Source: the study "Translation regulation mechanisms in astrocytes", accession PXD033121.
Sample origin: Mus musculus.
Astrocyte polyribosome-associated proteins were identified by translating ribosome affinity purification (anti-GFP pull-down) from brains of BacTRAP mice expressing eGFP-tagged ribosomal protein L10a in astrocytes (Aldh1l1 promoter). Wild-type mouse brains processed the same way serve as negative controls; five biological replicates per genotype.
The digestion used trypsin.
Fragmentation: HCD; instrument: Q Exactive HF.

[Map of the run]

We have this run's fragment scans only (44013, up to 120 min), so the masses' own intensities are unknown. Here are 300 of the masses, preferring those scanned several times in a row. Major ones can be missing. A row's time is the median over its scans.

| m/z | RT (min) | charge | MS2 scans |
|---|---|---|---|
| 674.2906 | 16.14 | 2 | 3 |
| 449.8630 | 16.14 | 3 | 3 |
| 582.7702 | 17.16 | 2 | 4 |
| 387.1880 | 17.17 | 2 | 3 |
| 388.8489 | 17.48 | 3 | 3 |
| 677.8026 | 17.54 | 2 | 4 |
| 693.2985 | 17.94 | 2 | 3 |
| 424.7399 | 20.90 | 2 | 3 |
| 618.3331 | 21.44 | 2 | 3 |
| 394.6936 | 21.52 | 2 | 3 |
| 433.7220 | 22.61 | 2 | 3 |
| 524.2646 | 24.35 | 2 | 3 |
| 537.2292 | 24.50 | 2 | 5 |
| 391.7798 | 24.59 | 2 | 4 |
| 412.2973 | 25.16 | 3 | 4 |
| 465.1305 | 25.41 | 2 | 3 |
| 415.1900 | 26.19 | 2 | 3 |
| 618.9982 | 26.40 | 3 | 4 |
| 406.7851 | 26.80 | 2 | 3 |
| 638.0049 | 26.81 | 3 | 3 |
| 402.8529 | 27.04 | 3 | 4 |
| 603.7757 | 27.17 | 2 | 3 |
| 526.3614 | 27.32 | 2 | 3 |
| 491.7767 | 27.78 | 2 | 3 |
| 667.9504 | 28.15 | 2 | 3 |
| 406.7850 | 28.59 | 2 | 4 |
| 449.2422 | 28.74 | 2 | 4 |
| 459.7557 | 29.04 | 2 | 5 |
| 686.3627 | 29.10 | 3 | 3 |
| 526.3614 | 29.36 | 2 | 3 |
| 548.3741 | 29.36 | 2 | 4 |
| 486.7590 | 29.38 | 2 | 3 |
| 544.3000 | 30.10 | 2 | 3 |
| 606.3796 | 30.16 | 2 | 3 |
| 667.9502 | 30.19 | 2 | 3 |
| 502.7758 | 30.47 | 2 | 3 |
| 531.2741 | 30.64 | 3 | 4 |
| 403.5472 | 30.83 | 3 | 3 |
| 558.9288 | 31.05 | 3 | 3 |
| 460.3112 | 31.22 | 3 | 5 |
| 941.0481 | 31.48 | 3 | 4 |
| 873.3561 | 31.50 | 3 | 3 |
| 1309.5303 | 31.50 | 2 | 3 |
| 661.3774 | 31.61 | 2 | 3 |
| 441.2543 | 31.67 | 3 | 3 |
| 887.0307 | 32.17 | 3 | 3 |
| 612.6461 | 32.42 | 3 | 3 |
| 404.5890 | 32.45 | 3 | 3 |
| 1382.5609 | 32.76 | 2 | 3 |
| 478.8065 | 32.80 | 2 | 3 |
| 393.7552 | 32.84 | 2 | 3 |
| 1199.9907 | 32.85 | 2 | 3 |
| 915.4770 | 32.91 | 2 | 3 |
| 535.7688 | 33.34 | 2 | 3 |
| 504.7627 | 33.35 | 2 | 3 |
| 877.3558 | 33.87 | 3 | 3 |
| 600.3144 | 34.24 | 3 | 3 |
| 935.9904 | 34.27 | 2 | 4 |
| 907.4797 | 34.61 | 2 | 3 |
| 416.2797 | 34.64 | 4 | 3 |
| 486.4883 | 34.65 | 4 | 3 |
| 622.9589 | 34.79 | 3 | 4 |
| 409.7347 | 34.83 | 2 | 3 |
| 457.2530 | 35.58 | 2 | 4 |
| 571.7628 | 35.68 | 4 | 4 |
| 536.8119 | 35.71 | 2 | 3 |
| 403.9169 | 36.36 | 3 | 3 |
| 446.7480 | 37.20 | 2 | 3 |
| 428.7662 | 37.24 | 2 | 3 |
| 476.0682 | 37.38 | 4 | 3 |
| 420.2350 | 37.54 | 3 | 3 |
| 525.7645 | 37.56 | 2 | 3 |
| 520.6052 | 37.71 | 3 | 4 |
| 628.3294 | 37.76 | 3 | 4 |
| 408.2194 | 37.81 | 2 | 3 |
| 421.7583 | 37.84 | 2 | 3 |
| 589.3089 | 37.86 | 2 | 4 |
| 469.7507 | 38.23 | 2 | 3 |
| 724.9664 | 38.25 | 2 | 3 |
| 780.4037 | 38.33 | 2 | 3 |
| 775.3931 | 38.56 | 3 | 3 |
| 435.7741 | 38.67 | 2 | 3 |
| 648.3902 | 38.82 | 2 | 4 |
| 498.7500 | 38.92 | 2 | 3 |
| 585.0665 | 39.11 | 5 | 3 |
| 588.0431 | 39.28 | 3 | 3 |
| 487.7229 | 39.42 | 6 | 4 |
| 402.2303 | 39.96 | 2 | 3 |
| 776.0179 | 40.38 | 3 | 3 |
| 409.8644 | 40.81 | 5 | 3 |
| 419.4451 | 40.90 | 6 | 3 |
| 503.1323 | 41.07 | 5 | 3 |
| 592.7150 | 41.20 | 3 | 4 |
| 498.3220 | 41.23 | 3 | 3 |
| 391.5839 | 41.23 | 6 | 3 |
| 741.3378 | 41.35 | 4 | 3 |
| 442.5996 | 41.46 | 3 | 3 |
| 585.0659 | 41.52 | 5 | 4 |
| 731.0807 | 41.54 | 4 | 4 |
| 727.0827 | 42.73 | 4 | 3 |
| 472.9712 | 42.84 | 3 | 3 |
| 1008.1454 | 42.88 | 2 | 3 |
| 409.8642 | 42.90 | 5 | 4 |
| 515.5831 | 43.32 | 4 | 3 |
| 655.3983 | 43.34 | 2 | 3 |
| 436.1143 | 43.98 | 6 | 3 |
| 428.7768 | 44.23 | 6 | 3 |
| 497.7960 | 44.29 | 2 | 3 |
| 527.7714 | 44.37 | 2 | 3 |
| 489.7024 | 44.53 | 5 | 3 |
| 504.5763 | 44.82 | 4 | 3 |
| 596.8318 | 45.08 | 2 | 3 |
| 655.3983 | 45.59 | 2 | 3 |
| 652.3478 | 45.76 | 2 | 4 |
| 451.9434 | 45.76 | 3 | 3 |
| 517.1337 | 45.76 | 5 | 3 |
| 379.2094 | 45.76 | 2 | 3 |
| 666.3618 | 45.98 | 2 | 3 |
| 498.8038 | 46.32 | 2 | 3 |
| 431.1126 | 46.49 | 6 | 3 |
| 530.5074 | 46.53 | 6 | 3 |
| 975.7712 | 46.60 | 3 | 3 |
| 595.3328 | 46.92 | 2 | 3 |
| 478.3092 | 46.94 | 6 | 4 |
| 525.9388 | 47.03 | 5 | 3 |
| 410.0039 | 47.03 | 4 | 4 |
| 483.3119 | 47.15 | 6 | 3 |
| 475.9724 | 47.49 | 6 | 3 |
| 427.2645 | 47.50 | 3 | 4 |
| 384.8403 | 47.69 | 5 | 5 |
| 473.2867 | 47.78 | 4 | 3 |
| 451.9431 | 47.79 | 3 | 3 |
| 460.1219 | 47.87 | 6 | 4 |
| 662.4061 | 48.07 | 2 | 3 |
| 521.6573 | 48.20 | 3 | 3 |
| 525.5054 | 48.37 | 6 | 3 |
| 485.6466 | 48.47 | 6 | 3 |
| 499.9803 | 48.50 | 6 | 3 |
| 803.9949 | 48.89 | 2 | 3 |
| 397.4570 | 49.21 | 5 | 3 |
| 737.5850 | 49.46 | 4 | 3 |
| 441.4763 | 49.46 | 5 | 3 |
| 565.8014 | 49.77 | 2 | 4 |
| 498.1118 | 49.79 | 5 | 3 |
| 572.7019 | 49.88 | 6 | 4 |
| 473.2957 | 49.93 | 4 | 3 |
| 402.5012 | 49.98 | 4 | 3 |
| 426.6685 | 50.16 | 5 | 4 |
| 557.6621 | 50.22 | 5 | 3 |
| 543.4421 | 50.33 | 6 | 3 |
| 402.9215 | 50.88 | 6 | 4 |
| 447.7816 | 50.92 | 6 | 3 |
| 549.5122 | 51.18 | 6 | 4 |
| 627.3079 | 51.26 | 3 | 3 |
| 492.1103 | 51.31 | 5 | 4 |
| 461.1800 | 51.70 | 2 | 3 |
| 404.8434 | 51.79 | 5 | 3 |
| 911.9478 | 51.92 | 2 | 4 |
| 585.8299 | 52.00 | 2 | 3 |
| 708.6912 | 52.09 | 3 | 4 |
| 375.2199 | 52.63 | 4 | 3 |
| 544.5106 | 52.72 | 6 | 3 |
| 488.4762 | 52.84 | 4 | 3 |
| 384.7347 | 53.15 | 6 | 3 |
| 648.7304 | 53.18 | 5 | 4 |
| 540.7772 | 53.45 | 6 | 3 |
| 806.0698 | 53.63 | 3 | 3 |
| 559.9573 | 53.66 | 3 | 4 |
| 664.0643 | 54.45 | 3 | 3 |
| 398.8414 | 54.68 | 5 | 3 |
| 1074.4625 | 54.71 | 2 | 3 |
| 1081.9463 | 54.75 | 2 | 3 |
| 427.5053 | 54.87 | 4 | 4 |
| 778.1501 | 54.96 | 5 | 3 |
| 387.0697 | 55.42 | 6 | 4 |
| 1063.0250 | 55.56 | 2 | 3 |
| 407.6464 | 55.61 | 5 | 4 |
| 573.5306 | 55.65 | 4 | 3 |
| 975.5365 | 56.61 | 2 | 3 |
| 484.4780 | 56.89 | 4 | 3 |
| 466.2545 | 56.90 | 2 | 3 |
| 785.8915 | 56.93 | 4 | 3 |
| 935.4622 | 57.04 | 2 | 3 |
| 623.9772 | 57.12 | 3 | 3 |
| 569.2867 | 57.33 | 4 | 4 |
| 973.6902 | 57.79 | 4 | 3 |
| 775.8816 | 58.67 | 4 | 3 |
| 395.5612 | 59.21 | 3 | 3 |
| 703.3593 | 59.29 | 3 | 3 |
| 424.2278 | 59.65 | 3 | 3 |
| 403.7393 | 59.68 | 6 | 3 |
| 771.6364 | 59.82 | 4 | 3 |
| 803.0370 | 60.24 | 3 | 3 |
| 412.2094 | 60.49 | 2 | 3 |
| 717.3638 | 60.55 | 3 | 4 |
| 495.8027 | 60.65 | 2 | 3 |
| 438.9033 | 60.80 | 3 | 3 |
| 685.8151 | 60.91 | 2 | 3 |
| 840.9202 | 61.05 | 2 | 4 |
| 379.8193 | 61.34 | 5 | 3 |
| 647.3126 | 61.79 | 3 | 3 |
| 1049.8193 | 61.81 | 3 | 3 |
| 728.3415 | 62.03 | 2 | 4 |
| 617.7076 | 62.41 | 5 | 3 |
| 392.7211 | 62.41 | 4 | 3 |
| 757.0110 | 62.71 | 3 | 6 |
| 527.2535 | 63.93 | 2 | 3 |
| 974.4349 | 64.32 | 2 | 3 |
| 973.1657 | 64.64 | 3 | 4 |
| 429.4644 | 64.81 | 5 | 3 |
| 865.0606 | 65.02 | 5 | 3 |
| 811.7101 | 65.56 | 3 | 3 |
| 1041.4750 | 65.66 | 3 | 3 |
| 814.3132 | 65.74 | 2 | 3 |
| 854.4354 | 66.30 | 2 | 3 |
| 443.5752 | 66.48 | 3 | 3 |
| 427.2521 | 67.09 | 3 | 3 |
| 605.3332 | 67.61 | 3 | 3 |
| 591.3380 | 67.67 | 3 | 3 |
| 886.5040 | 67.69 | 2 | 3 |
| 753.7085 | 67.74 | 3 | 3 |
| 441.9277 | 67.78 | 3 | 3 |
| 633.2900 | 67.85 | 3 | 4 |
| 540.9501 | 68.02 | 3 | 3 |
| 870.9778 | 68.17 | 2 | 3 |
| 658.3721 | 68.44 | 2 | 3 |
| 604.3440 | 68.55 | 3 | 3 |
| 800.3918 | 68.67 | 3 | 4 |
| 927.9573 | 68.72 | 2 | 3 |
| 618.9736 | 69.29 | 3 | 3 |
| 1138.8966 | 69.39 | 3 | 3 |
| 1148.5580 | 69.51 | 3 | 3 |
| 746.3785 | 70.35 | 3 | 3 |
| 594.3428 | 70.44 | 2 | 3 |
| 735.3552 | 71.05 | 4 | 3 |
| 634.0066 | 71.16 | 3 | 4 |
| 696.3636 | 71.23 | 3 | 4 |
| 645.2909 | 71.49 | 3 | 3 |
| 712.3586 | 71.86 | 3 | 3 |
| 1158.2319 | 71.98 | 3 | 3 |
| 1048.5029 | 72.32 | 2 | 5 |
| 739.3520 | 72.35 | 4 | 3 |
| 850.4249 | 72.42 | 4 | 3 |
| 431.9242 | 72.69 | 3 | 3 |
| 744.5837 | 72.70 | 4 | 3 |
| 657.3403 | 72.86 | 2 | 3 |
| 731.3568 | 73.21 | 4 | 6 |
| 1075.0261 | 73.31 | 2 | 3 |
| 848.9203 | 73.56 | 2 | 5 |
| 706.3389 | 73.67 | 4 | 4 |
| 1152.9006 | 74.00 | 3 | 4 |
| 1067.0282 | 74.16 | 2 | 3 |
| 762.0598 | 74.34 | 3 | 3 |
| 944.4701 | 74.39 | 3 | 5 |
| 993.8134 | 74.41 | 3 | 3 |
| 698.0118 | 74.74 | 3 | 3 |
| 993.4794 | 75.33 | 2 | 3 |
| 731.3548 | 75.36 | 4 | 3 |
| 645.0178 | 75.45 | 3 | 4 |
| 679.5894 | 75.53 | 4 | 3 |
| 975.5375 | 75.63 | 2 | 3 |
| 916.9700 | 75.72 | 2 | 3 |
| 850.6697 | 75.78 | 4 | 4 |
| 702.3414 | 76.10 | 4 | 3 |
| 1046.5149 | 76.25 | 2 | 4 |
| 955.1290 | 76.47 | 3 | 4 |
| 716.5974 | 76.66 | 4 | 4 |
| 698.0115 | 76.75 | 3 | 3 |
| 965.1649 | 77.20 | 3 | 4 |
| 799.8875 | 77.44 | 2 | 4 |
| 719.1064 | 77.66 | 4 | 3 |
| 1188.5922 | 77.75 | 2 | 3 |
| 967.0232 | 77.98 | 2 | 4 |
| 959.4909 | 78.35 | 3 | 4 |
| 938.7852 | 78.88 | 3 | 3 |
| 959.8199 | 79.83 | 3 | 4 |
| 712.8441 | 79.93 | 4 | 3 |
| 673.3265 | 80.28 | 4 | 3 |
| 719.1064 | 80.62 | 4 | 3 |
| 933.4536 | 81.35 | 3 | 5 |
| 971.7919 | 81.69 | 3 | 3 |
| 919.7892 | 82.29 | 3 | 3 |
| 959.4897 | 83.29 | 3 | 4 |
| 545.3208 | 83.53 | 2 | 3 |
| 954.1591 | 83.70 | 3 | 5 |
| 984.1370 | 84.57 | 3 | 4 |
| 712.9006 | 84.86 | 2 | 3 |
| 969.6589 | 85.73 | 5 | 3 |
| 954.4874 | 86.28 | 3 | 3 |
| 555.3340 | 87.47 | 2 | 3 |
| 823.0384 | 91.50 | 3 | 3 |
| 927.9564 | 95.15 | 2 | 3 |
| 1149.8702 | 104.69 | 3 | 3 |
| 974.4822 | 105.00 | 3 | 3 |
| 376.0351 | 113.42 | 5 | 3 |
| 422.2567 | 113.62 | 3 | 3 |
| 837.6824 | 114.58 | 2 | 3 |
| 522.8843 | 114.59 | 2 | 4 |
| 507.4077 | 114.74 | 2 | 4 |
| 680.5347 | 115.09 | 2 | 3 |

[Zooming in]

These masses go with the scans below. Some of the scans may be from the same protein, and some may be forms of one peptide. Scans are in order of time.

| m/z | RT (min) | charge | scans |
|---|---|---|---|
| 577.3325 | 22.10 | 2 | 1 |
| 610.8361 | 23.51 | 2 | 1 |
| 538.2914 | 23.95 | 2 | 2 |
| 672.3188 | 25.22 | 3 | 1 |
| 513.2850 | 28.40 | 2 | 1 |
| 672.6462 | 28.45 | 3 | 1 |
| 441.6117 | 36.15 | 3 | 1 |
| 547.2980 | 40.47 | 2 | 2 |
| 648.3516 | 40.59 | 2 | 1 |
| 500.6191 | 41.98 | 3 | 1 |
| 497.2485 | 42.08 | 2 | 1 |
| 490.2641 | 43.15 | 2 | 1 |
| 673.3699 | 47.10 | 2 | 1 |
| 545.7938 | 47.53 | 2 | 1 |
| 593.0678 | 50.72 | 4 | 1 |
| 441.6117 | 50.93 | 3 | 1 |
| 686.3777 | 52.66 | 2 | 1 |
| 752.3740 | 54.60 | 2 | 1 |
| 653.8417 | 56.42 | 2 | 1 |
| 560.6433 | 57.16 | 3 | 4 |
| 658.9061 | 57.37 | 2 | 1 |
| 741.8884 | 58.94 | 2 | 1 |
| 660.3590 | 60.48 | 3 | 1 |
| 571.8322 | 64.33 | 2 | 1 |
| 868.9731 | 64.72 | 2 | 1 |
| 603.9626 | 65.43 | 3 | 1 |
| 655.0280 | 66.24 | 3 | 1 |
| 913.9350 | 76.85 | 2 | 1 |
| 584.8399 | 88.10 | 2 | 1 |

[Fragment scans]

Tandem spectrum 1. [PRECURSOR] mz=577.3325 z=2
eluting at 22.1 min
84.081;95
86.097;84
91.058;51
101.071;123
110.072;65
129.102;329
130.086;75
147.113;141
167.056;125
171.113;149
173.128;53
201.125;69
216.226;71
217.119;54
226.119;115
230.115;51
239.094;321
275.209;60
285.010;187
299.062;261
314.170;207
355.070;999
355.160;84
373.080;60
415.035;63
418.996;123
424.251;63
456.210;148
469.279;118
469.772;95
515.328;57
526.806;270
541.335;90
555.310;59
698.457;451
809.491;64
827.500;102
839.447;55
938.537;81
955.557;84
First choice: TPQEPGGVLKK
Match probability: 99%
Competing matches: none close
Source protein: Guanine nucleotide-binding protein-like 1 (Gnl1, P36916)
Ion assignments:
m/z 147.11: y1
m/z 275.21: y2
m/z 698.46: y7
m/z 827.50: y8
m/z 955.56: y9
m/z 526.81: y10++
m/z 456.21: b4
m/z 129.10: y1-H2O
m/z 130.09: y1-NH3
m/z 809.49: y8-H2O
m/z 938.54: y9-NH3
m/z 469.28: y9-H2O++
m/z 469.77: y9-NH3++
m/z 171.11: a2
m/z 355.16: internal-PQE
m/z 84.08: K-NH3 immonium
m/z 86.10: L/I immonium
m/z 101.07: Q immonium

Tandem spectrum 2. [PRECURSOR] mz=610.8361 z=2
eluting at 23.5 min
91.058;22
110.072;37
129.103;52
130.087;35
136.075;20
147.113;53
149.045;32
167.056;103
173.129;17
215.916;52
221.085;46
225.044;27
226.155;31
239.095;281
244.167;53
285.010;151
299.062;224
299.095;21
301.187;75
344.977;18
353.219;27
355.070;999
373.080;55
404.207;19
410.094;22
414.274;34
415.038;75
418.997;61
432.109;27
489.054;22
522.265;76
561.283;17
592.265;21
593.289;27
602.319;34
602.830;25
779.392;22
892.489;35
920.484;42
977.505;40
First choice: RHWGGNVLGPK
Match probability: 90%
Competing matches: none close
Source protein: Large ribosomal subunit protein eL8 (Rpl7a, P12970)
Ion assignments:
m/z 147.11: y1
m/z 244.17: y2
m/z 301.19: y3
m/z 414.27: y4
m/z 404.21: b7++
m/z 920.48: b8
m/z 977.51: b9
m/z 129.10: y1-H2O
m/z 130.09: y1-NH3
m/z 226.16: y2-H2O
m/z 892.49: a8
m/z 602.32: precursor-NH3++
m/z 110.07: H immonium

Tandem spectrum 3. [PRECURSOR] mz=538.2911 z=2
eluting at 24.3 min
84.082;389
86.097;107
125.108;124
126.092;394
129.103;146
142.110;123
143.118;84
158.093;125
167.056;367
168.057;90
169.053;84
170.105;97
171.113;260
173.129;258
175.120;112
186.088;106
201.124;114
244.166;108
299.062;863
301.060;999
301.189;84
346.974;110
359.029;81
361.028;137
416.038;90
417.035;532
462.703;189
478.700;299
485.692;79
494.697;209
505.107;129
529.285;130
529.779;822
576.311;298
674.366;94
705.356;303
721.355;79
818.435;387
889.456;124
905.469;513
First choice: (ac)-KSLESINSR
Match probability: 90%
Competing matches: none close
Source protein: Large ribosomal subunit protein eL30 (Rpl30, P62889)
Ion assignments:
m/z 175.12: y1
m/z 576.31: y5
m/z 705.36: y6
m/z 818.44: y7
m/z 905.47: y8
m/z 171.11: b1
m/z 158.09: y1-NH3
m/z 143.12: a1
m/z 529.29: precursor-H2O++
m/z 529.78: precursor-NH3++
m/z 84.08: K-NH3 immonium
m/z 86.10: L/I immonium

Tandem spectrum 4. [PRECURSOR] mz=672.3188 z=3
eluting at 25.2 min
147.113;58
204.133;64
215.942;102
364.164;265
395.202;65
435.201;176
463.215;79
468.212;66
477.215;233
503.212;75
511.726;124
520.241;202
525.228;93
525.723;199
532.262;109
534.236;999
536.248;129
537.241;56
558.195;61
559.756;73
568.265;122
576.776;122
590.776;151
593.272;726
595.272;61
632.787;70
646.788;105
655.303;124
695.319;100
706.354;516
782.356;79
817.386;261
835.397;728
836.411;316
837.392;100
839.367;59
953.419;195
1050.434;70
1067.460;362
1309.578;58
First choice: TGVHHYSGNNIELGTAC(cam)GK
Match probability: 99%
Competing matches: none close
Source protein: Large ribosomal subunit protein eL30 (Rpl30, P62889)
Ion assignments:
m/z 147.11: y1
m/z 204.13: y2
m/z 364.16: y3
m/z 435.20: y4
m/z 536.25: y5
m/z 593.27: y6
m/z 706.35: y7
m/z 835.40: y8
m/z 395.20: b4
m/z 532.26: b5
m/z 695.32: b6
m/z 782.36: b7
m/z 839.37: b8
m/z 953.42: b9
m/z 477.22: b9++
m/z 1067.46: b10
m/z 534.24: b10++
m/z 590.78: b11++
m/z 1309.58: b12
m/z 655.30: b12++
m/z 817.39: y8-H2O
m/z 468.21: b9-H2O++
m/z 1050.43: b10-NH3
m/z 525.23: b10-H2O++
m/z 525.72: b10-NH3++
m/z 646.79: b12-NH3++

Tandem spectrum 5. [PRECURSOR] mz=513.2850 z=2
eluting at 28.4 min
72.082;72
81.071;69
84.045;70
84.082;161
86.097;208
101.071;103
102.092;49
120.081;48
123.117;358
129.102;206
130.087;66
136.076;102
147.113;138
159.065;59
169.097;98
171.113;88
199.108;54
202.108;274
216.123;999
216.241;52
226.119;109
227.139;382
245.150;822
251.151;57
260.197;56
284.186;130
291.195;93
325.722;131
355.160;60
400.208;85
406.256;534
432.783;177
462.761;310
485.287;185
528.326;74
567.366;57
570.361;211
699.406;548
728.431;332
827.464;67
Compared with scan 1, this peptide measures about 128.10 Da lighter. The peaks in common include scan 1's y1. Moved by the same mass, divided by the ion's charge: scan 1's y7 to 570.36 (y6 here), y8 to 699.41 (y7 here), y9 to 827.46 (y8 here), y10++ to 462.76 (y9++ here).
First choice: TPQEPGGVLK
Match probability: 99%
Competing matches: none close
Source protein: Guanine nucleotide-binding protein-like 1 (Gnl1, P36916)
Ion assignments:
m/z 147.11: y1
m/z 260.20: y2
m/z 570.36: y6
m/z 699.41: y7
m/z 827.46: y8
m/z 462.76: y9++
m/z 199.11: b2
m/z 129.10: y1-H2O
m/z 130.09: y1-NH3
m/z 171.11: a2
m/z 355.16: internal-PQE
m/z 72.08: V immonium
m/z 84.05: E-H2O immonium
m/z 84.08: K-NH3 immonium
m/z 86.10: L/I immonium
m/z 101.07: Q immonium

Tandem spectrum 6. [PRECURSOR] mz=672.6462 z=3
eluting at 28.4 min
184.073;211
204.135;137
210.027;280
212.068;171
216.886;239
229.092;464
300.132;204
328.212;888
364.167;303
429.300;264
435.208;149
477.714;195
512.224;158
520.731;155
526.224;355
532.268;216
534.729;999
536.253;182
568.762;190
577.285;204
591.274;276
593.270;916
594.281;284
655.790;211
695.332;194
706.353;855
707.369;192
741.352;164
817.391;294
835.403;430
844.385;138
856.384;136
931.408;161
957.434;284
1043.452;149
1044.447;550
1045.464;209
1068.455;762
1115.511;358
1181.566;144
Compared with scan 4, the neutral mass is about 0.98 Da heavier. Recurring here: that scan's b6, y2, y3, y4, y5, y6, y7 and y8. Shifted by that mass, divided by the ion's charge: scan 4's b9++ to 477.71, b10 to 1068.46, b10++ to 534.73, b11++ to 591.27, b12++ to 655.79.
First choice: TGVHHYSGN(deam)NIELGTAC(cam)GK
Match probability: 70%
Competing matches: TGVHHYSGNN(deam)IELGTAC(cam)GK (25%)
Source protein: Large ribosomal subunit protein eL30 (Rpl30, P62889)
Ion assignments (top candidate):
m/z 204.14: y2
m/z 364.17: y3
m/z 435.21: y4
m/z 536.25: y5
m/z 593.27: y6
m/z 706.35: y7
m/z 835.40: y8
m/z 532.27: b5
m/z 695.33: b6
m/z 477.71: b9++
m/z 1068.46: b10
m/z 534.73: b10++
m/z 591.27: b11++
m/z 655.79: b12++
m/z 817.39: y8-H2O
m/z 526.22: b10-NH3++

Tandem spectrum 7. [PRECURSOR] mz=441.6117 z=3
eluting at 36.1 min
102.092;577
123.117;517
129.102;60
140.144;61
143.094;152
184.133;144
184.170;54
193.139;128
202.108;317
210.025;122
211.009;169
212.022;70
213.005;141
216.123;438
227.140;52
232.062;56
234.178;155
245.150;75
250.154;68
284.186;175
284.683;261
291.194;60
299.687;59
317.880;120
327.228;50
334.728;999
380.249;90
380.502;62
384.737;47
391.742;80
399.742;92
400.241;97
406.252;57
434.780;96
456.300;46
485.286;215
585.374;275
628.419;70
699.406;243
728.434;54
First choice: IPFPLSLILPGR
Match probability: 45%
Competing matches: AGRPLQAGRKLR (15%)
Source protein: Metaxin (Mtx3, D3YTP3), if the peptide is right
Ion assignments (top candidate):
m/z 334.73: y6++
m/z 434.78: y8++

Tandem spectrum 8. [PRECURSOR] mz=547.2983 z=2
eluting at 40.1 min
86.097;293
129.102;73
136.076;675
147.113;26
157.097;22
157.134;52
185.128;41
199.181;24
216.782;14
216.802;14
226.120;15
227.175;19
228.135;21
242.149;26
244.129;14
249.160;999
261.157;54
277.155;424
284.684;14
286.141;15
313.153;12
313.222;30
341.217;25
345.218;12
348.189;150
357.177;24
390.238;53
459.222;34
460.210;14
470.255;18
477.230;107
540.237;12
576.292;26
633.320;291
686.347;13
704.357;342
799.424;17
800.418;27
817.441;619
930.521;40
First choice: YIIIGDTGGGK
Match probability: 75%
Competing matches: none close
Ion assignments:
m/z 147.11: y1
m/z 261.16: y3
m/z 704.36: y8
m/z 817.44: y9
m/z 930.52: y10
m/z 277.16: b2
m/z 390.24: b3
m/z 129.10: y1-H2O
m/z 244.13: y3-NH3
m/z 686.35: y8-H2O
m/z 799.42: y9-H2O
m/z 800.42: y9-NH3
m/z 249.16: a2
m/z 199.18: internal-II-CO
m/z 227.18: internal-II
m/z 286.14: internal-IGD
m/z 86.10: L/I immonium
m/z 136.08: Y immonium

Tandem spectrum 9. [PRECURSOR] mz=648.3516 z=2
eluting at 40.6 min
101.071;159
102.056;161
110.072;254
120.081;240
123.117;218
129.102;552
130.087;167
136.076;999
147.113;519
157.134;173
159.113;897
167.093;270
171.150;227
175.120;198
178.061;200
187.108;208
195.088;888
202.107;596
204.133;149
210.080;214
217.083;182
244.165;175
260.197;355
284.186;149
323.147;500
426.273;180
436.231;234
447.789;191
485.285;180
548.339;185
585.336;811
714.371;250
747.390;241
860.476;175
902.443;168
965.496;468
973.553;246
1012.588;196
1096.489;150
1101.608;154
First choice: GHQLLSADVDIK
Match probability: 99%
Competing matches: none close
Source protein: Vesicle-fusing ATPase (Nsf, P46460)
Ion assignments:
m/z 147.11: y1
m/z 260.20: y2
m/z 747.39: y7
m/z 860.48: y8
m/z 973.55: y9
m/z 1101.61: y10
m/z 195.09: b2
m/z 323.15: b3
m/z 436.23: b4
m/z 129.10: y1-H2O
m/z 130.09: y1-NH3
m/z 167.09: a2
m/z 101.07: Q immonium
m/z 110.07: H immonium

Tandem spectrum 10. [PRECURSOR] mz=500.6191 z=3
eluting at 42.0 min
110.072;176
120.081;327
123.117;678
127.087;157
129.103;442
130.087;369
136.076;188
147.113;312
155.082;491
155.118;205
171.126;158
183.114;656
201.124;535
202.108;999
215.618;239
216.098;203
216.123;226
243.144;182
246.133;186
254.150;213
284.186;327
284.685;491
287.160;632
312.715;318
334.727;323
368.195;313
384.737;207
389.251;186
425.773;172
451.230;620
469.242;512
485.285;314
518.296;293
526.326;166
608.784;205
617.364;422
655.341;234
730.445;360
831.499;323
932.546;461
First choice: (+26)-AGVNTVTTLVENKK
Match probability: 90%
Competing matches: none close
Source protein: Large ribosomal subunit protein eL8 (Rpl7a, P12970)
Ion assignments:
m/z 147.11: y1
m/z 389.25: y3
m/z 518.30: y4
m/z 617.36: y5
m/z 730.45: y6
m/z 831.50: y7
m/z 932.55: y8
m/z 155.08: b2
m/z 254.15: b3
m/z 368.20: b4
m/z 469.24: b5
m/z 129.10: y1-H2O
m/z 130.09: y1-NH3
m/z 451.23: b5-H2O
m/z 127.09: a2

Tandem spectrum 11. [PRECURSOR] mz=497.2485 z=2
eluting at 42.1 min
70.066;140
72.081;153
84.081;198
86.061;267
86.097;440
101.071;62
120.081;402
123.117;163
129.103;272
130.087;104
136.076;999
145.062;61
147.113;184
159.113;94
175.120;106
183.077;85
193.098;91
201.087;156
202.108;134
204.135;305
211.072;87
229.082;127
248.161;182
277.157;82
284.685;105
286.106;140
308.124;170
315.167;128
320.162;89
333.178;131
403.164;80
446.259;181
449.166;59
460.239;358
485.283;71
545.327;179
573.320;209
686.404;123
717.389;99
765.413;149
First choice: (ac)-ADGYVLEGK
Match probability: 85%
Competing matches: none close
Source protein: Small ribosomal subunit protein eS8 (Rps8, P62242)
Ion assignments:
m/z 147.11: y1
m/z 204.14: y2
m/z 333.18: y3
m/z 446.26: y4
m/z 545.33: y5
m/z 765.41: y7
m/z 229.08: b2
m/z 286.11: b3
m/z 449.17: b4
m/z 129.10: y1-H2O
m/z 130.09: y1-NH3
m/z 315.17: y3-H2O
m/z 211.07: b2-H2O
m/z 86.06: a1
m/z 201.09: a2
m/z 320.16: internal-GYV
m/z 72.08: V immonium
m/z 84.08: K-NH3 immonium
m/z 86.10: L/I immonium
m/z 136.08: Y immonium

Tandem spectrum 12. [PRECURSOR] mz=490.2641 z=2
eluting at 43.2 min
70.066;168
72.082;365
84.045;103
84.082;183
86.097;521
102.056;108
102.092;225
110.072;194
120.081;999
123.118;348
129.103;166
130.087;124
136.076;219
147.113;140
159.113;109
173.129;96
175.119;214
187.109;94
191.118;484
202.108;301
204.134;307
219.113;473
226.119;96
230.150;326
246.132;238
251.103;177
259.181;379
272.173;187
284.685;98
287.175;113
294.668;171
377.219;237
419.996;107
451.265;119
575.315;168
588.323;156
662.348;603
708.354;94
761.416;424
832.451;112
First choice: FAVSAESLR
Match probability: 99%
Competing matches: none close
Source protein: Cytoplasmic dynein 1 light intermediate chain 2 (Dync1li2, Q6PDL0)
Ion assignments:
m/z 175.12: y1
m/z 575.32: y5
m/z 662.35: y6
m/z 761.42: y7
m/z 832.45: y8
m/z 219.11: b2
m/z 191.12: a2
m/z 159.11: internal-VS-CO
m/z 187.11: internal-VS
m/z 72.08: V immonium
m/z 84.05: E-H2O immonium
m/z 86.10: L/I immonium
m/z 102.06: E immonium
m/z 120.08: F immonium

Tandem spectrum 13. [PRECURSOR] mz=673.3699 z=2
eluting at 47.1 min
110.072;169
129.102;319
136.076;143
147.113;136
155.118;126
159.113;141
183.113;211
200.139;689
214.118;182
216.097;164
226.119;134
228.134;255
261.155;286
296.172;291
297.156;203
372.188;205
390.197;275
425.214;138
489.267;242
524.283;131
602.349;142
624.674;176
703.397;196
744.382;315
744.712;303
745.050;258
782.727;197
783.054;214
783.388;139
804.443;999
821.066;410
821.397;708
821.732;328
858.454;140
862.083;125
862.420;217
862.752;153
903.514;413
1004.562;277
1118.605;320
First choice: AGVNTVTTLVENK
Match probability: 99%
Competing matches: none close
Source protein: Large ribosomal subunit protein eL8 (Rpl7a, P12970)
Ion assignments:
m/z 147.11: y1
m/z 261.16: y2
m/z 390.20: y3
m/z 489.27: y4
m/z 602.35: y5
m/z 703.40: y6
m/z 804.44: y7
m/z 903.51: y8
m/z 1004.56: y9
m/z 1118.61: y10
m/z 228.13: b3
m/z 744.38: b8
m/z 129.10: y1-H2O
m/z 372.19: y3-H2O
m/z 425.21: b5-H2O
m/z 524.28: b6-H2O
m/z 200.14: a3
m/z 214.12: internal-VN
m/z 216.10: internal-NT

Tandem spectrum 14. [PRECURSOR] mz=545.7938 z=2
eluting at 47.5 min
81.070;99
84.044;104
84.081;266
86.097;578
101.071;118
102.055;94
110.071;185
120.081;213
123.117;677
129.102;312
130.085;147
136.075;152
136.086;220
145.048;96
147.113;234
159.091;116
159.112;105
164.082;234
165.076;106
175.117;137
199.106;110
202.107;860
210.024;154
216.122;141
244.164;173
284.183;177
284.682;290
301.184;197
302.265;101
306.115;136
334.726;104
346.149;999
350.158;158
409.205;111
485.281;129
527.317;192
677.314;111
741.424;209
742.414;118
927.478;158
Against scan 2, the neutral mass is about 130.08 Da lighter. The peaks in common include that scan's y1, y2 and y3.
First choice: (+26)-HWGGNVLGPK
Match probability: 85%
Competing matches: none close
Source protein: Large ribosomal subunit protein eL8 (Rpl7a, P12970)
Ion assignments:
m/z 147.11: y1
m/z 244.16: y2
m/z 301.18: y3
m/z 741.42: y8
m/z 164.08: b1
m/z 350.16: b2
m/z 677.31: b6
m/z 129.10: y1-H2O
m/z 130.09: y1-NH3
m/z 136.09: a1
m/z 84.08: K-NH3 immonium
m/z 86.10: L/I immonium
m/z 110.07: H immonium
m/z 159.09: W immonium

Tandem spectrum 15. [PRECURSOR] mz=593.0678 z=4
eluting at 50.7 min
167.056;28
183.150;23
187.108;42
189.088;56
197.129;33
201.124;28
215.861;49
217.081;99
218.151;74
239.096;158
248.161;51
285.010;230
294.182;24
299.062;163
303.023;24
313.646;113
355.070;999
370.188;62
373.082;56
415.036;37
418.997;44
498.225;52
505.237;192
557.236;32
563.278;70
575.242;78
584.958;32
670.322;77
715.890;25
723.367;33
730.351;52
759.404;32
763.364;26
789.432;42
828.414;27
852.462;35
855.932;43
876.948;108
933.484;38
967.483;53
First choice: M(ox)RGHQLLSADVDIKELAVETK
Match probability: 90%
Competing matches: none close
Source protein: Vesicle-fusing ATPase (Nsf, P46460)
Ion assignments:
m/z 248.16: y2
m/z 789.43: y7
m/z 715.89: y13++
m/z 759.40: y14++
m/z 498.23: b4
m/z 313.65: b5++
m/z 370.19: b6++
m/z 852.46: b7
m/z 563.28: b10++
m/z 670.32: b12++

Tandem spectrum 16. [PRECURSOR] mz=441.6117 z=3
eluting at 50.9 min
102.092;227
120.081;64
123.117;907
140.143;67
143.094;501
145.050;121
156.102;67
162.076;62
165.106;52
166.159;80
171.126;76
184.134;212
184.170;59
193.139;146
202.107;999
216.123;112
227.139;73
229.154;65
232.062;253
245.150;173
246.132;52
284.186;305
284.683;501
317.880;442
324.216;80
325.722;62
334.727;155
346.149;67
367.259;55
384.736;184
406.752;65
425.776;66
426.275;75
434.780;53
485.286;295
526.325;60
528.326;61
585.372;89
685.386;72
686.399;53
First choice: IPFPLSLILPGR
Match probability: 60%
Competing matches: none close
Source protein: Metaxin (Mtx3, D3YTP3), if the peptide is right
Ion assignments:
m/z 334.73: y6++
m/z 434.78: y8++
m/z 425.78: y8-H2O++
m/z 426.28: y8-NH3++
m/z 120.08: F immonium

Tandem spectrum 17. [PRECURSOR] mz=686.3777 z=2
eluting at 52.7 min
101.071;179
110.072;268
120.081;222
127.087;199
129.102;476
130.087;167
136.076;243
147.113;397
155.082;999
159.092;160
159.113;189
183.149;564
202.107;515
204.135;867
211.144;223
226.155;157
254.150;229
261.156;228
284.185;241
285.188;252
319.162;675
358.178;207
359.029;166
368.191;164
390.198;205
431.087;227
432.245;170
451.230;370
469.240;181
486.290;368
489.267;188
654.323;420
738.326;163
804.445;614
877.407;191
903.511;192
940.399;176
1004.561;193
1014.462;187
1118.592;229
Compared with scan 13, the neutral mass is about 26.02 Da heavier. The peaks in common include that scan's y1, y2, y3, y4, y7, y8, y9 and y10. Shifted by that mass: scan 13's b3 to 254.15.
First choice: (+26)-AGVNTVTTLVENK
Match probability: 90%
Competing matches: none close
Source protein: Large ribosomal subunit protein eL8 (Rpl7a, P12970)
Ion assignments:
m/z 147.11: y1
m/z 261.16: y2
m/z 390.20: y3
m/z 489.27: y4
m/z 804.45: y7
m/z 903.51: y8
m/z 1004.56: y9
m/z 1118.59: y10
m/z 155.08: b2
m/z 254.15: b3
m/z 368.19: b4
m/z 469.24: b5
m/z 129.10: y1-H2O
m/z 130.09: y1-NH3
m/z 451.23: b5-H2O
m/z 127.09: a2
m/z 226.16: a3

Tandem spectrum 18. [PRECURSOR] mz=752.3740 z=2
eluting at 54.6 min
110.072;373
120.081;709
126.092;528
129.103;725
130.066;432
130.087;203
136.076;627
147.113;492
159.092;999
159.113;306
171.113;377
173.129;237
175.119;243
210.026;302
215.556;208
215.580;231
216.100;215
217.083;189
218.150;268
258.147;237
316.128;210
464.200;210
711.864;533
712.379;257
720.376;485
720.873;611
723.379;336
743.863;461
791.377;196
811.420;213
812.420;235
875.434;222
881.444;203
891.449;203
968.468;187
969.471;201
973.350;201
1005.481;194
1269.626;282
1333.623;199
First choice: (ac)-KSEIEYYAM(ox)LAK
Match probability: 85%
Competing matches: none close
Source protein: Large ribosomal subunit protein eL30 (Rpl30, P62889)
Ion assignments:
m/z 147.11: y1
m/z 218.15: y2
m/z 712.38: y6
m/z 875.43: y7
m/z 1333.62: y11
m/z 171.11: b1
m/z 258.15: b2
m/z 129.10: y1-H2O
m/z 130.09: y1-NH3
m/z 720.38: precursor-CH4SO++
m/z 743.86: precursor-NH3++
m/z 136.08: Y immonium
m/z 720.87: precursor-CH4SO++ 13C

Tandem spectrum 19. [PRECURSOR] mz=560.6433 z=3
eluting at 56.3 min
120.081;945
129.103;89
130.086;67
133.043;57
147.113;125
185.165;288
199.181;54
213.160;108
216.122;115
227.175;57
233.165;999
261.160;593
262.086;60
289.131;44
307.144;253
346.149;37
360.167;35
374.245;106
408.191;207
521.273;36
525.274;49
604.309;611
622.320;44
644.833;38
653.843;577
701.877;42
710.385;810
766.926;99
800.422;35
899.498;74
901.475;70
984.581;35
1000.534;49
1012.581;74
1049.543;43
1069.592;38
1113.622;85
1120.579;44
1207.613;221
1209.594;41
First choice: FLLVSAGDRVTITC(cam)K
Match probability: 99%
Competing matches: none close
Source protein: Immunoglobulin kappa variable 6-32 (Igkv6-32, A0A140T8N9)
Ion assignments:
m/z 147.11: y1
m/z 307.14: y2
m/z 408.19: y3
m/z 521.27: y4
m/z 622.32: y5
m/z 1049.54: y9
m/z 525.27: y9++
m/z 1120.58: y10
m/z 1207.61: y11
m/z 604.31: y11++
m/z 653.84: y12++
m/z 710.39: y13++
m/z 766.93: y14++
m/z 261.16: b2
m/z 374.25: b3
m/z 129.10: y1-H2O
m/z 130.09: y1-NH3
m/z 289.13: y2-H2O
m/z 644.83: y12-H2O++
m/z 701.88: y13-NH3++
m/z 233.17: a2
m/z 185.17: internal-LV-CO
m/z 199.18: internal-LL-CO
m/z 213.16: internal-LV
m/z 227.18: internal-LL
m/z 262.09: internal-TC(cam)
m/z 120.08: F immonium
m/z 133.04: C(cam) immonium

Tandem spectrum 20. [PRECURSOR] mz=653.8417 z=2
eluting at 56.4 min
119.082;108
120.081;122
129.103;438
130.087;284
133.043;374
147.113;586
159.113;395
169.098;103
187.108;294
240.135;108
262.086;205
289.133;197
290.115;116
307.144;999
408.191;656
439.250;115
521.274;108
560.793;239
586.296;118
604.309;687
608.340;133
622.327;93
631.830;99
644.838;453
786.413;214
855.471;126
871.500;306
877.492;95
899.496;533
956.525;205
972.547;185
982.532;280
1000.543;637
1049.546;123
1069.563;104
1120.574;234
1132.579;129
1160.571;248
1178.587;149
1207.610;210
Against scan 19, the neutral mass is about 373.24 Da lighter. The peaks in common include that scan's y2, y3, y4, y5, y9, y10, y11 and y11++.
First choice: VSAGDRVTITC(cam)K
Match probability: 99%
Competing matches: none close
Source protein: Immunoglobulin kappa variable 6-32 (Igkv6-32, A0A140T8N9)
Ion assignments:
m/z 147.11: y1
m/z 307.14: y2
m/z 408.19: y3
m/z 521.27: y4
m/z 622.33: y5
m/z 877.49: y7
m/z 439.25: y7++
m/z 1049.55: y9
m/z 1120.57: y10
m/z 560.79: y10++
m/z 1207.61: y11
m/z 604.31: y11++
m/z 187.11: b2
m/z 586.30: b6
m/z 786.41: b8
m/z 899.50: b9
m/z 1000.54: b10
m/z 1160.57: b11
m/z 129.10: y1-H2O
m/z 130.09: y1-NH3
m/z 289.13: y2-H2O
m/z 290.12: y2-NH3
m/z 169.10: b2-H2O
m/z 240.14: b3-H2O
m/z 982.53: b10-H2O
m/z 159.11: a2
m/z 871.50: a9
m/z 972.55: a10
m/z 1132.58: a11
m/z 644.84: precursor-H2O++
m/z 262.09: internal-TC(cam)
m/z 133.04: C(cam) immonium

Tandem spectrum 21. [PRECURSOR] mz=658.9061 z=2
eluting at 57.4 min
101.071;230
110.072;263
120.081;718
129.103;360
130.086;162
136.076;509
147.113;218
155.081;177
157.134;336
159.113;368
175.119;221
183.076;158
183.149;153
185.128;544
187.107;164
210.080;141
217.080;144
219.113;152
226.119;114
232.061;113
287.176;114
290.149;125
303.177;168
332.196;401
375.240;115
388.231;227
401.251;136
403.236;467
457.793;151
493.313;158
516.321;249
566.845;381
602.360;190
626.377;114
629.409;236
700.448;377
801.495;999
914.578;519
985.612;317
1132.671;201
First choice: IAFAITAIKGVGR
Match probability: 99%
Competing matches: none close
Source protein: Small ribosomal subunit protein uS13 (Rps18, P62270)
Ion assignments:
m/z 175.12: y1
m/z 388.23: y4
m/z 629.41: y6
m/z 700.45: y7
m/z 401.25: y8++
m/z 914.58: y9
m/z 457.79: y9++
m/z 985.61: y10
m/z 493.31: y10++
m/z 1132.67: y11
m/z 566.85: y11++
m/z 602.36: y12++
m/z 185.13: b2
m/z 332.20: b3
m/z 403.24: b4
m/z 516.32: b5
m/z 801.50: b8
m/z 157.13: a2
m/z 375.24: a4
m/z 219.11: internal-AF
m/z 290.15: internal-AFA
m/z 120.08: F immonium

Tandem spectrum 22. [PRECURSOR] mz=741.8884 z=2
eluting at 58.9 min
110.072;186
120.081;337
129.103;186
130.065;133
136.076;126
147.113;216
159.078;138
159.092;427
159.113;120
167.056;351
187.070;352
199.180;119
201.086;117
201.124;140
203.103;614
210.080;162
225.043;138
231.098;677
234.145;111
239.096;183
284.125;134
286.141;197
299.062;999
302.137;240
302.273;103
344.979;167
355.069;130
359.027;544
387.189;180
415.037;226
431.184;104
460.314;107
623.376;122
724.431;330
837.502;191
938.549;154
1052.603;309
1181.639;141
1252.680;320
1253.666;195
First choice: TEAENTITYSLLK
Match probability: 99%
Competing matches: none close
Source protein: Low affinity immunoglobulin gamma Fc region receptor II (Fcgr2, P08101)
Ion assignments:
m/z 147.11: y1
m/z 460.31: y4
m/z 623.38: y5
m/z 724.43: y6
m/z 837.50: y7
m/z 938.55: y8
m/z 1052.60: y9
m/z 1181.64: y10
m/z 1252.68: y11
m/z 231.10: b2
m/z 302.14: b3
m/z 431.18: b4
m/z 129.10: y1-H2O
m/z 284.13: b3-H2O
m/z 203.10: a2
m/z 136.08: Y immonium

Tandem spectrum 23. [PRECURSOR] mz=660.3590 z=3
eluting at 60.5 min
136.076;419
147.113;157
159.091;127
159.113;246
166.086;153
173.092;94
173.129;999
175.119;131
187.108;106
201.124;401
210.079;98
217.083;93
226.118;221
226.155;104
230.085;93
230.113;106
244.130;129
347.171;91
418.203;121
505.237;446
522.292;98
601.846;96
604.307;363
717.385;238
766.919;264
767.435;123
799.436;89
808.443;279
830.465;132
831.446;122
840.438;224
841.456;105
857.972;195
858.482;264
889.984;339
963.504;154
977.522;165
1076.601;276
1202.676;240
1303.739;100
First choice: SIVM(ox)TQTPKFLLVSAGDR
Match probability: 99%
Competing matches: none close
Source protein: Immunoglobulin kappa variable 6-32 (Igkv6-32, A0A140T8N9)
Ion assignments:
m/z 175.12: y1
m/z 347.17: y3
m/z 418.20: y4
m/z 505.24: y5
m/z 604.31: y6
m/z 717.39: y7
m/z 830.47: y8
m/z 977.52: y9
m/z 1202.68: y11
m/z 601.85: y11++
m/z 1303.74: y12
m/z 766.92: y14++
m/z 840.44: y15++
m/z 889.98: y16++
m/z 201.12: b2
m/z 831.45: y15-H2O++
m/z 857.97: y16-CH4SO++
m/z 808.44: b15-NH3++
m/z 173.13: a2
m/z 159.11: internal-VS-CO
m/z 187.11: internal-VS
m/z 226.16: internal-PK
m/z 230.11: internal-TQ

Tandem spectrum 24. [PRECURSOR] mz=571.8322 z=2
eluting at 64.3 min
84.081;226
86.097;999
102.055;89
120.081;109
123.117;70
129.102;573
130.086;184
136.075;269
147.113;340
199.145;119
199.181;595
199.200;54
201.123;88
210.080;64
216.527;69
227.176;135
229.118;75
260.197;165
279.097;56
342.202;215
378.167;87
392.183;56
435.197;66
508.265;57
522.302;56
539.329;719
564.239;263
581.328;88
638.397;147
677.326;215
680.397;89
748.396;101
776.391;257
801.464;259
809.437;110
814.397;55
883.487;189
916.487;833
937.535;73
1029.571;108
First choice: LLDYVPIGPR
Match probability: 99%
Competing matches: none close
Source protein: Vesicle-fusing ATPase (Nsf, P46460)
Ion assignments:
m/z 539.33: y5
m/z 638.40: y6
m/z 801.46: y7
m/z 916.49: y8
m/z 1029.57: y9
m/z 227.18: b2
m/z 342.20: b3
m/z 522.30: y5-NH3
m/z 199.18: a2
m/z 201.12: internal-LD-CO
m/z 229.12: internal-LD
m/z 279.10: internal-DY
m/z 378.17: internal-DYV
m/z 392.18: internal-LDY
m/z 86.10: L/I immonium
m/z 136.08: Y immonium

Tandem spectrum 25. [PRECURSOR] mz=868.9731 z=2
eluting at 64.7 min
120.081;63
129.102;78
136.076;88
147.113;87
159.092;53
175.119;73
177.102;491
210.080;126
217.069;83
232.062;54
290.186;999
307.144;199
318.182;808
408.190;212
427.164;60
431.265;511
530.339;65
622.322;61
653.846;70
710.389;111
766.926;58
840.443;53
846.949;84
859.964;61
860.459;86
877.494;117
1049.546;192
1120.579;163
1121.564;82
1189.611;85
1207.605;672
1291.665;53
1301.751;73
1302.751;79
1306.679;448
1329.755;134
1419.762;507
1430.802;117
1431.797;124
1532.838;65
Against scan 19, the neutral mass is about 57.02 Da heavier. Recurring here: that scan's y3, y5, y9, y10, y11, y12++, y13++ and y14++. Moved by the same mass: that scan's b2 to 318.18, b3 to 431.27.
First choice: (cam)-FLLVSAGDRVTITC(cam)K
Match probability: 85%
Competing matches: none close
Source protein: Immunoglobulin kappa variable 6-32 (Igkv6-32, A0A140T8N9)
Ion assignments:
m/z 147.11: y1
m/z 307.14: y2
m/z 408.19: y3
m/z 622.32: y5
m/z 877.49: y7
m/z 1049.55: y9
m/z 1120.58: y10
m/z 1207.61: y11
m/z 1306.68: y12
m/z 653.85: y12++
m/z 1419.76: y13
m/z 710.39: y13++
m/z 1532.84: y14
m/z 766.93: y14++
m/z 318.18: b2
m/z 431.27: b3
m/z 530.34: b4
m/z 860.46: b8
m/z 1329.76: b12
m/z 1430.80: b13
m/z 129.10: y1-H2O
m/z 1189.61: y11-H2O
m/z 177.10: a1
m/z 290.19: a2
m/z 1301.75: a12
m/z 859.96: precursor-H2O++
m/z 120.08: F immonium
m/z 1302.75: a12 13C
m/z 1431.80: b13 13C

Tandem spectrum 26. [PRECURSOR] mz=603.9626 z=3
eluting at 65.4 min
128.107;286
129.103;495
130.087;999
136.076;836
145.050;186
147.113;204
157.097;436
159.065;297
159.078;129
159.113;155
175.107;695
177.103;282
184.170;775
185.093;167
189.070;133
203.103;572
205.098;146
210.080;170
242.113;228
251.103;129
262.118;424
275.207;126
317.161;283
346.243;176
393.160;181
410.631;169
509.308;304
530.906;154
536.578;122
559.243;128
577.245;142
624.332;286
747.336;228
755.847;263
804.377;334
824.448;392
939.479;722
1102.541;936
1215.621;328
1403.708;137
First choice: TTGFGMIYDSLDYAKK
Match probability: 99%
Competing matches: none close
Source protein: Small ribosomal subunit protein eS24 (Rps24, P62849)
Ion assignments:
m/z 147.11: y1
m/z 275.21: y2
m/z 346.24: y3
m/z 509.31: y4
m/z 624.33: y5
m/z 824.45: y7
m/z 939.48: y8
m/z 1102.54: y9
m/z 1215.62: y10
m/z 1403.71: y12
m/z 203.10: b2
m/z 129.10: y1-H2O
m/z 130.09: y1-NH3
m/z 185.09: b2-H2O
m/z 242.11: b3-H2O
m/z 577.25: b6-H2O
m/z 175.11: a2
m/z 159.08: internal-TG
m/z 177.10: internal-GF-CO
m/z 189.07: internal-GM
m/z 205.10: internal-GF
m/z 262.12: internal-GFG
m/z 393.16: internal-GFGM
m/z 136.08: Y immonium

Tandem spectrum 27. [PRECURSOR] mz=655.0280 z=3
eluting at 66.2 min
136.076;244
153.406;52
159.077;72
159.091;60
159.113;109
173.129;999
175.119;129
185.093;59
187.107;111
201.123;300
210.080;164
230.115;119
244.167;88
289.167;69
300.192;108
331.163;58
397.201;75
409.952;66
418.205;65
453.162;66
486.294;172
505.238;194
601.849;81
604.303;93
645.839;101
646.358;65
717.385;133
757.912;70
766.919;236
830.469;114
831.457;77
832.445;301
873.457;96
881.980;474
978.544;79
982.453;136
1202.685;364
Against scan 23, this peptide measures about 15.99 Da lighter. Shared peaks include scan 23's y4, y5, y6, y7, y8, y11, y11++ and y14++. Shifted by that mass, divided by the ion's charge: that scan's y15++ to 832.45, y16++ to 881.98.
First choice: SIVMTQTPKFLLVSAGDR
Match probability: 99%
Competing matches: none close
Source protein: Immunoglobulin kappa variable 6-32 (Igkv6-32, A0A140T8N9)
Ion assignments:
m/z 175.12: y1
m/z 418.21: y4
m/z 505.24: y5
m/z 604.30: y6
m/z 717.39: y7
m/z 830.47: y8
m/z 1202.69: y11
m/z 601.85: y11++
m/z 766.92: y14++
m/z 832.45: y15++
m/z 881.98: y16++
m/z 201.12: b2
m/z 300.19: b3
m/z 757.91: y14-H2O++
m/z 873.46: y16-NH3++
m/z 173.13: a2
m/z 159.08: internal-SA
m/z 159.11: internal-VS-CO
m/z 187.11: internal-VS
m/z 230.12: internal-TQ
m/z 331.16: internal-TQT

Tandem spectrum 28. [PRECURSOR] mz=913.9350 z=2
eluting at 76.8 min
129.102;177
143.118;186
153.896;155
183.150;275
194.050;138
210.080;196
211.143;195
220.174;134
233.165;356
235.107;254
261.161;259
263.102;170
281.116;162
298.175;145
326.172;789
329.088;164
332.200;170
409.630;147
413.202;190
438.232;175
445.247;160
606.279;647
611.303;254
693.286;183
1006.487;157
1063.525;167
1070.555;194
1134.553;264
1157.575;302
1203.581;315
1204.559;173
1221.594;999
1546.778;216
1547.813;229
First choice: FLALM(ox)REEGASPLDFD
Match probability: 90%
Competing matches: none close
Source protein: Vesicle-fusing ATPase (Nsf, P46460)
Ion assignments:
m/z 281.12: y2
m/z 606.28: y5
m/z 261.16: b2
m/z 332.20: b3
m/z 1006.49: b8
m/z 1063.53: b9
m/z 1134.55: b10
m/z 1221.59: b11
m/z 611.30: b11++
m/z 1546.78: b14
m/z 263.10: y2-H2O
m/z 1203.58: b11-H2O
m/z 1204.56: b11-NH3
m/z 233.17: a2
m/z 183.15: internal-PL-CO
m/z 211.14: internal-PL
m/z 298.18: internal-SPL
m/z 326.17: internal-PLD
m/z 413.20: internal-SPLD
m/z 445.25: internal-LALM(ox)

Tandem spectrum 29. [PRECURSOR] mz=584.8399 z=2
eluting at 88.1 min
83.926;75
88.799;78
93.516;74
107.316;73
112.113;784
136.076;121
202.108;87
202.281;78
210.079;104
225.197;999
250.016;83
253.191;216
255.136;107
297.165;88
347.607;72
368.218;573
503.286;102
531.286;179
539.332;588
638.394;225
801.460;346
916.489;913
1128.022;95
First choice: (+26)-LLDYVPIGPR
Match probability: 40%
Competing matches: none close
Source protein: Vesicle-fusing ATPase (Nsf, P46460), if the peptide is right
Ion assignments:
m/z 539.33: y5
m/z 638.39: y6
m/z 801.46: y7
m/z 916.49: y8
m/z 253.19: b2
m/z 368.22: b3
m/z 531.29: b4
m/z 112.11: a1
m/z 225.20: a2
m/z 503.29: a4
m/z 136.08: Y immonium

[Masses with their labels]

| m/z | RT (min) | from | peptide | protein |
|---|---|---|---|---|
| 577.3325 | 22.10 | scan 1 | TPQEPGGVLKK | Gnl1 |
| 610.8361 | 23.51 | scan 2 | RHWGGNVLGPK | Rpl7a |
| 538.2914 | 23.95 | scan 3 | (ac)-KSLESINSR | Rpl30 |
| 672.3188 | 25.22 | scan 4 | TGVHHYSGNNIELGTAC(cam)GK | Rpl30 |
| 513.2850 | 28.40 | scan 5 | TPQEPGGVLK | Gnl1 |
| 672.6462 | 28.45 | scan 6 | TGVHHYSGN(deam)NIELGTAC(cam)GK (site uncertain) | Rpl30 |
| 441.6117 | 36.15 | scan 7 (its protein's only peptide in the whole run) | IPFPLSLILPGR (only a guess) | Mtx3, if the peptide is right (rests on one peptide) |
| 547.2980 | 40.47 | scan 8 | YIIIGDTGGGK (uncertain) | - |
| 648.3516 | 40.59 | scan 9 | GHQLLSADVDIK | Nsf |
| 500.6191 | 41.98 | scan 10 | (+26)-AGVNTVTTLVENKK | Rpl7a |
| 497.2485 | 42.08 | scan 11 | (ac)-ADGYVLEGK | Rps8 |
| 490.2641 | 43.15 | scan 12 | FAVSAESLR | Dync1li2 |
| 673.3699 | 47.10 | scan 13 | AGVNTVTTLVENK | Rpl7a |
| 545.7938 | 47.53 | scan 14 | (+26)-HWGGNVLGPK | Rpl7a |
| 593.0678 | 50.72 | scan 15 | M(ox)RGHQLLSADVDIKELAVETK | Nsf |
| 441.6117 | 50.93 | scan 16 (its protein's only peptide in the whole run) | IPFPLSLILPGR (uncertain) | Mtx3, if the peptide is right (rests on one peptide) |
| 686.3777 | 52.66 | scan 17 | (+26)-AGVNTVTTLVENK | Rpl7a |
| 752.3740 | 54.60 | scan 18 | (ac)-KSEIEYYAM(ox)LAK | Rpl30 |
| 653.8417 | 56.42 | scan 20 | VSAGDRVTITC(cam)K | Igkv6-32 |
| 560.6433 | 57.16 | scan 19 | FLLVSAGDRVTITC(cam)K | Igkv6-32 |
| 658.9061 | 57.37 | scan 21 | IAFAITAIKGVGR | Rps18 |
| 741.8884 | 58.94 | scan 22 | TEAENTITYSLLK | Fcgr2 |
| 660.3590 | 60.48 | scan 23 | SIVM(ox)TQTPKFLLVSAGDR | Igkv6-32 |
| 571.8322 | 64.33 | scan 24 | LLDYVPIGPR | Nsf |
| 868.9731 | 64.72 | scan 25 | (cam)-FLLVSAGDRVTITC(cam)K | Igkv6-32 |
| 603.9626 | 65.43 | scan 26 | TTGFGMIYDSLDYAKK | Rps24 |
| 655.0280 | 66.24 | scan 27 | SIVMTQTPKFLLVSAGDR | Igkv6-32 |
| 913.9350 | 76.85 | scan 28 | FLALM(ox)REEGASPLDFD | Nsf |
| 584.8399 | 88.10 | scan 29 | (+26)-LLDYVPIGPR (only a guess) | Nsf, if the peptide is right |

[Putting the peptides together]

- Scans 1 and 5: 2 peptides of Guanine nucleotide-binding protein-like 1 (Gnl1, P36916). These scans cover residues 263-273 of its 607 residues.
- Scans 2, 10, 13, 14 and 17: 4 peptides of Large ribosomal subunit protein eL8 (Rpl7a, P12970). These scans cover residues 138-151 and 235-245 of its 266 residues.
- Scans 3, 4, 6 and 18: 3 peptides of Large ribosomal subunit protein eL30 (Rpl30, P62889). These scans cover residues 9-17 and 57-87 of its 115 residues.
- Scans 9, 15, 24 and 28: 4 peptides of Vesicle-fusing ATPase (Nsf, P46460). These scans cover residues 414-434, 608-617 and 729-744 of its 744 residues. Scan 29 may belong here too.
- Scans 19, 20, 23, 25 and 27: 3 peptides of Immunoglobulin kappa variable 6-32 (Igkv6-32, A0A140T8N9). These scans cover residues 21-44 of its 115 residues.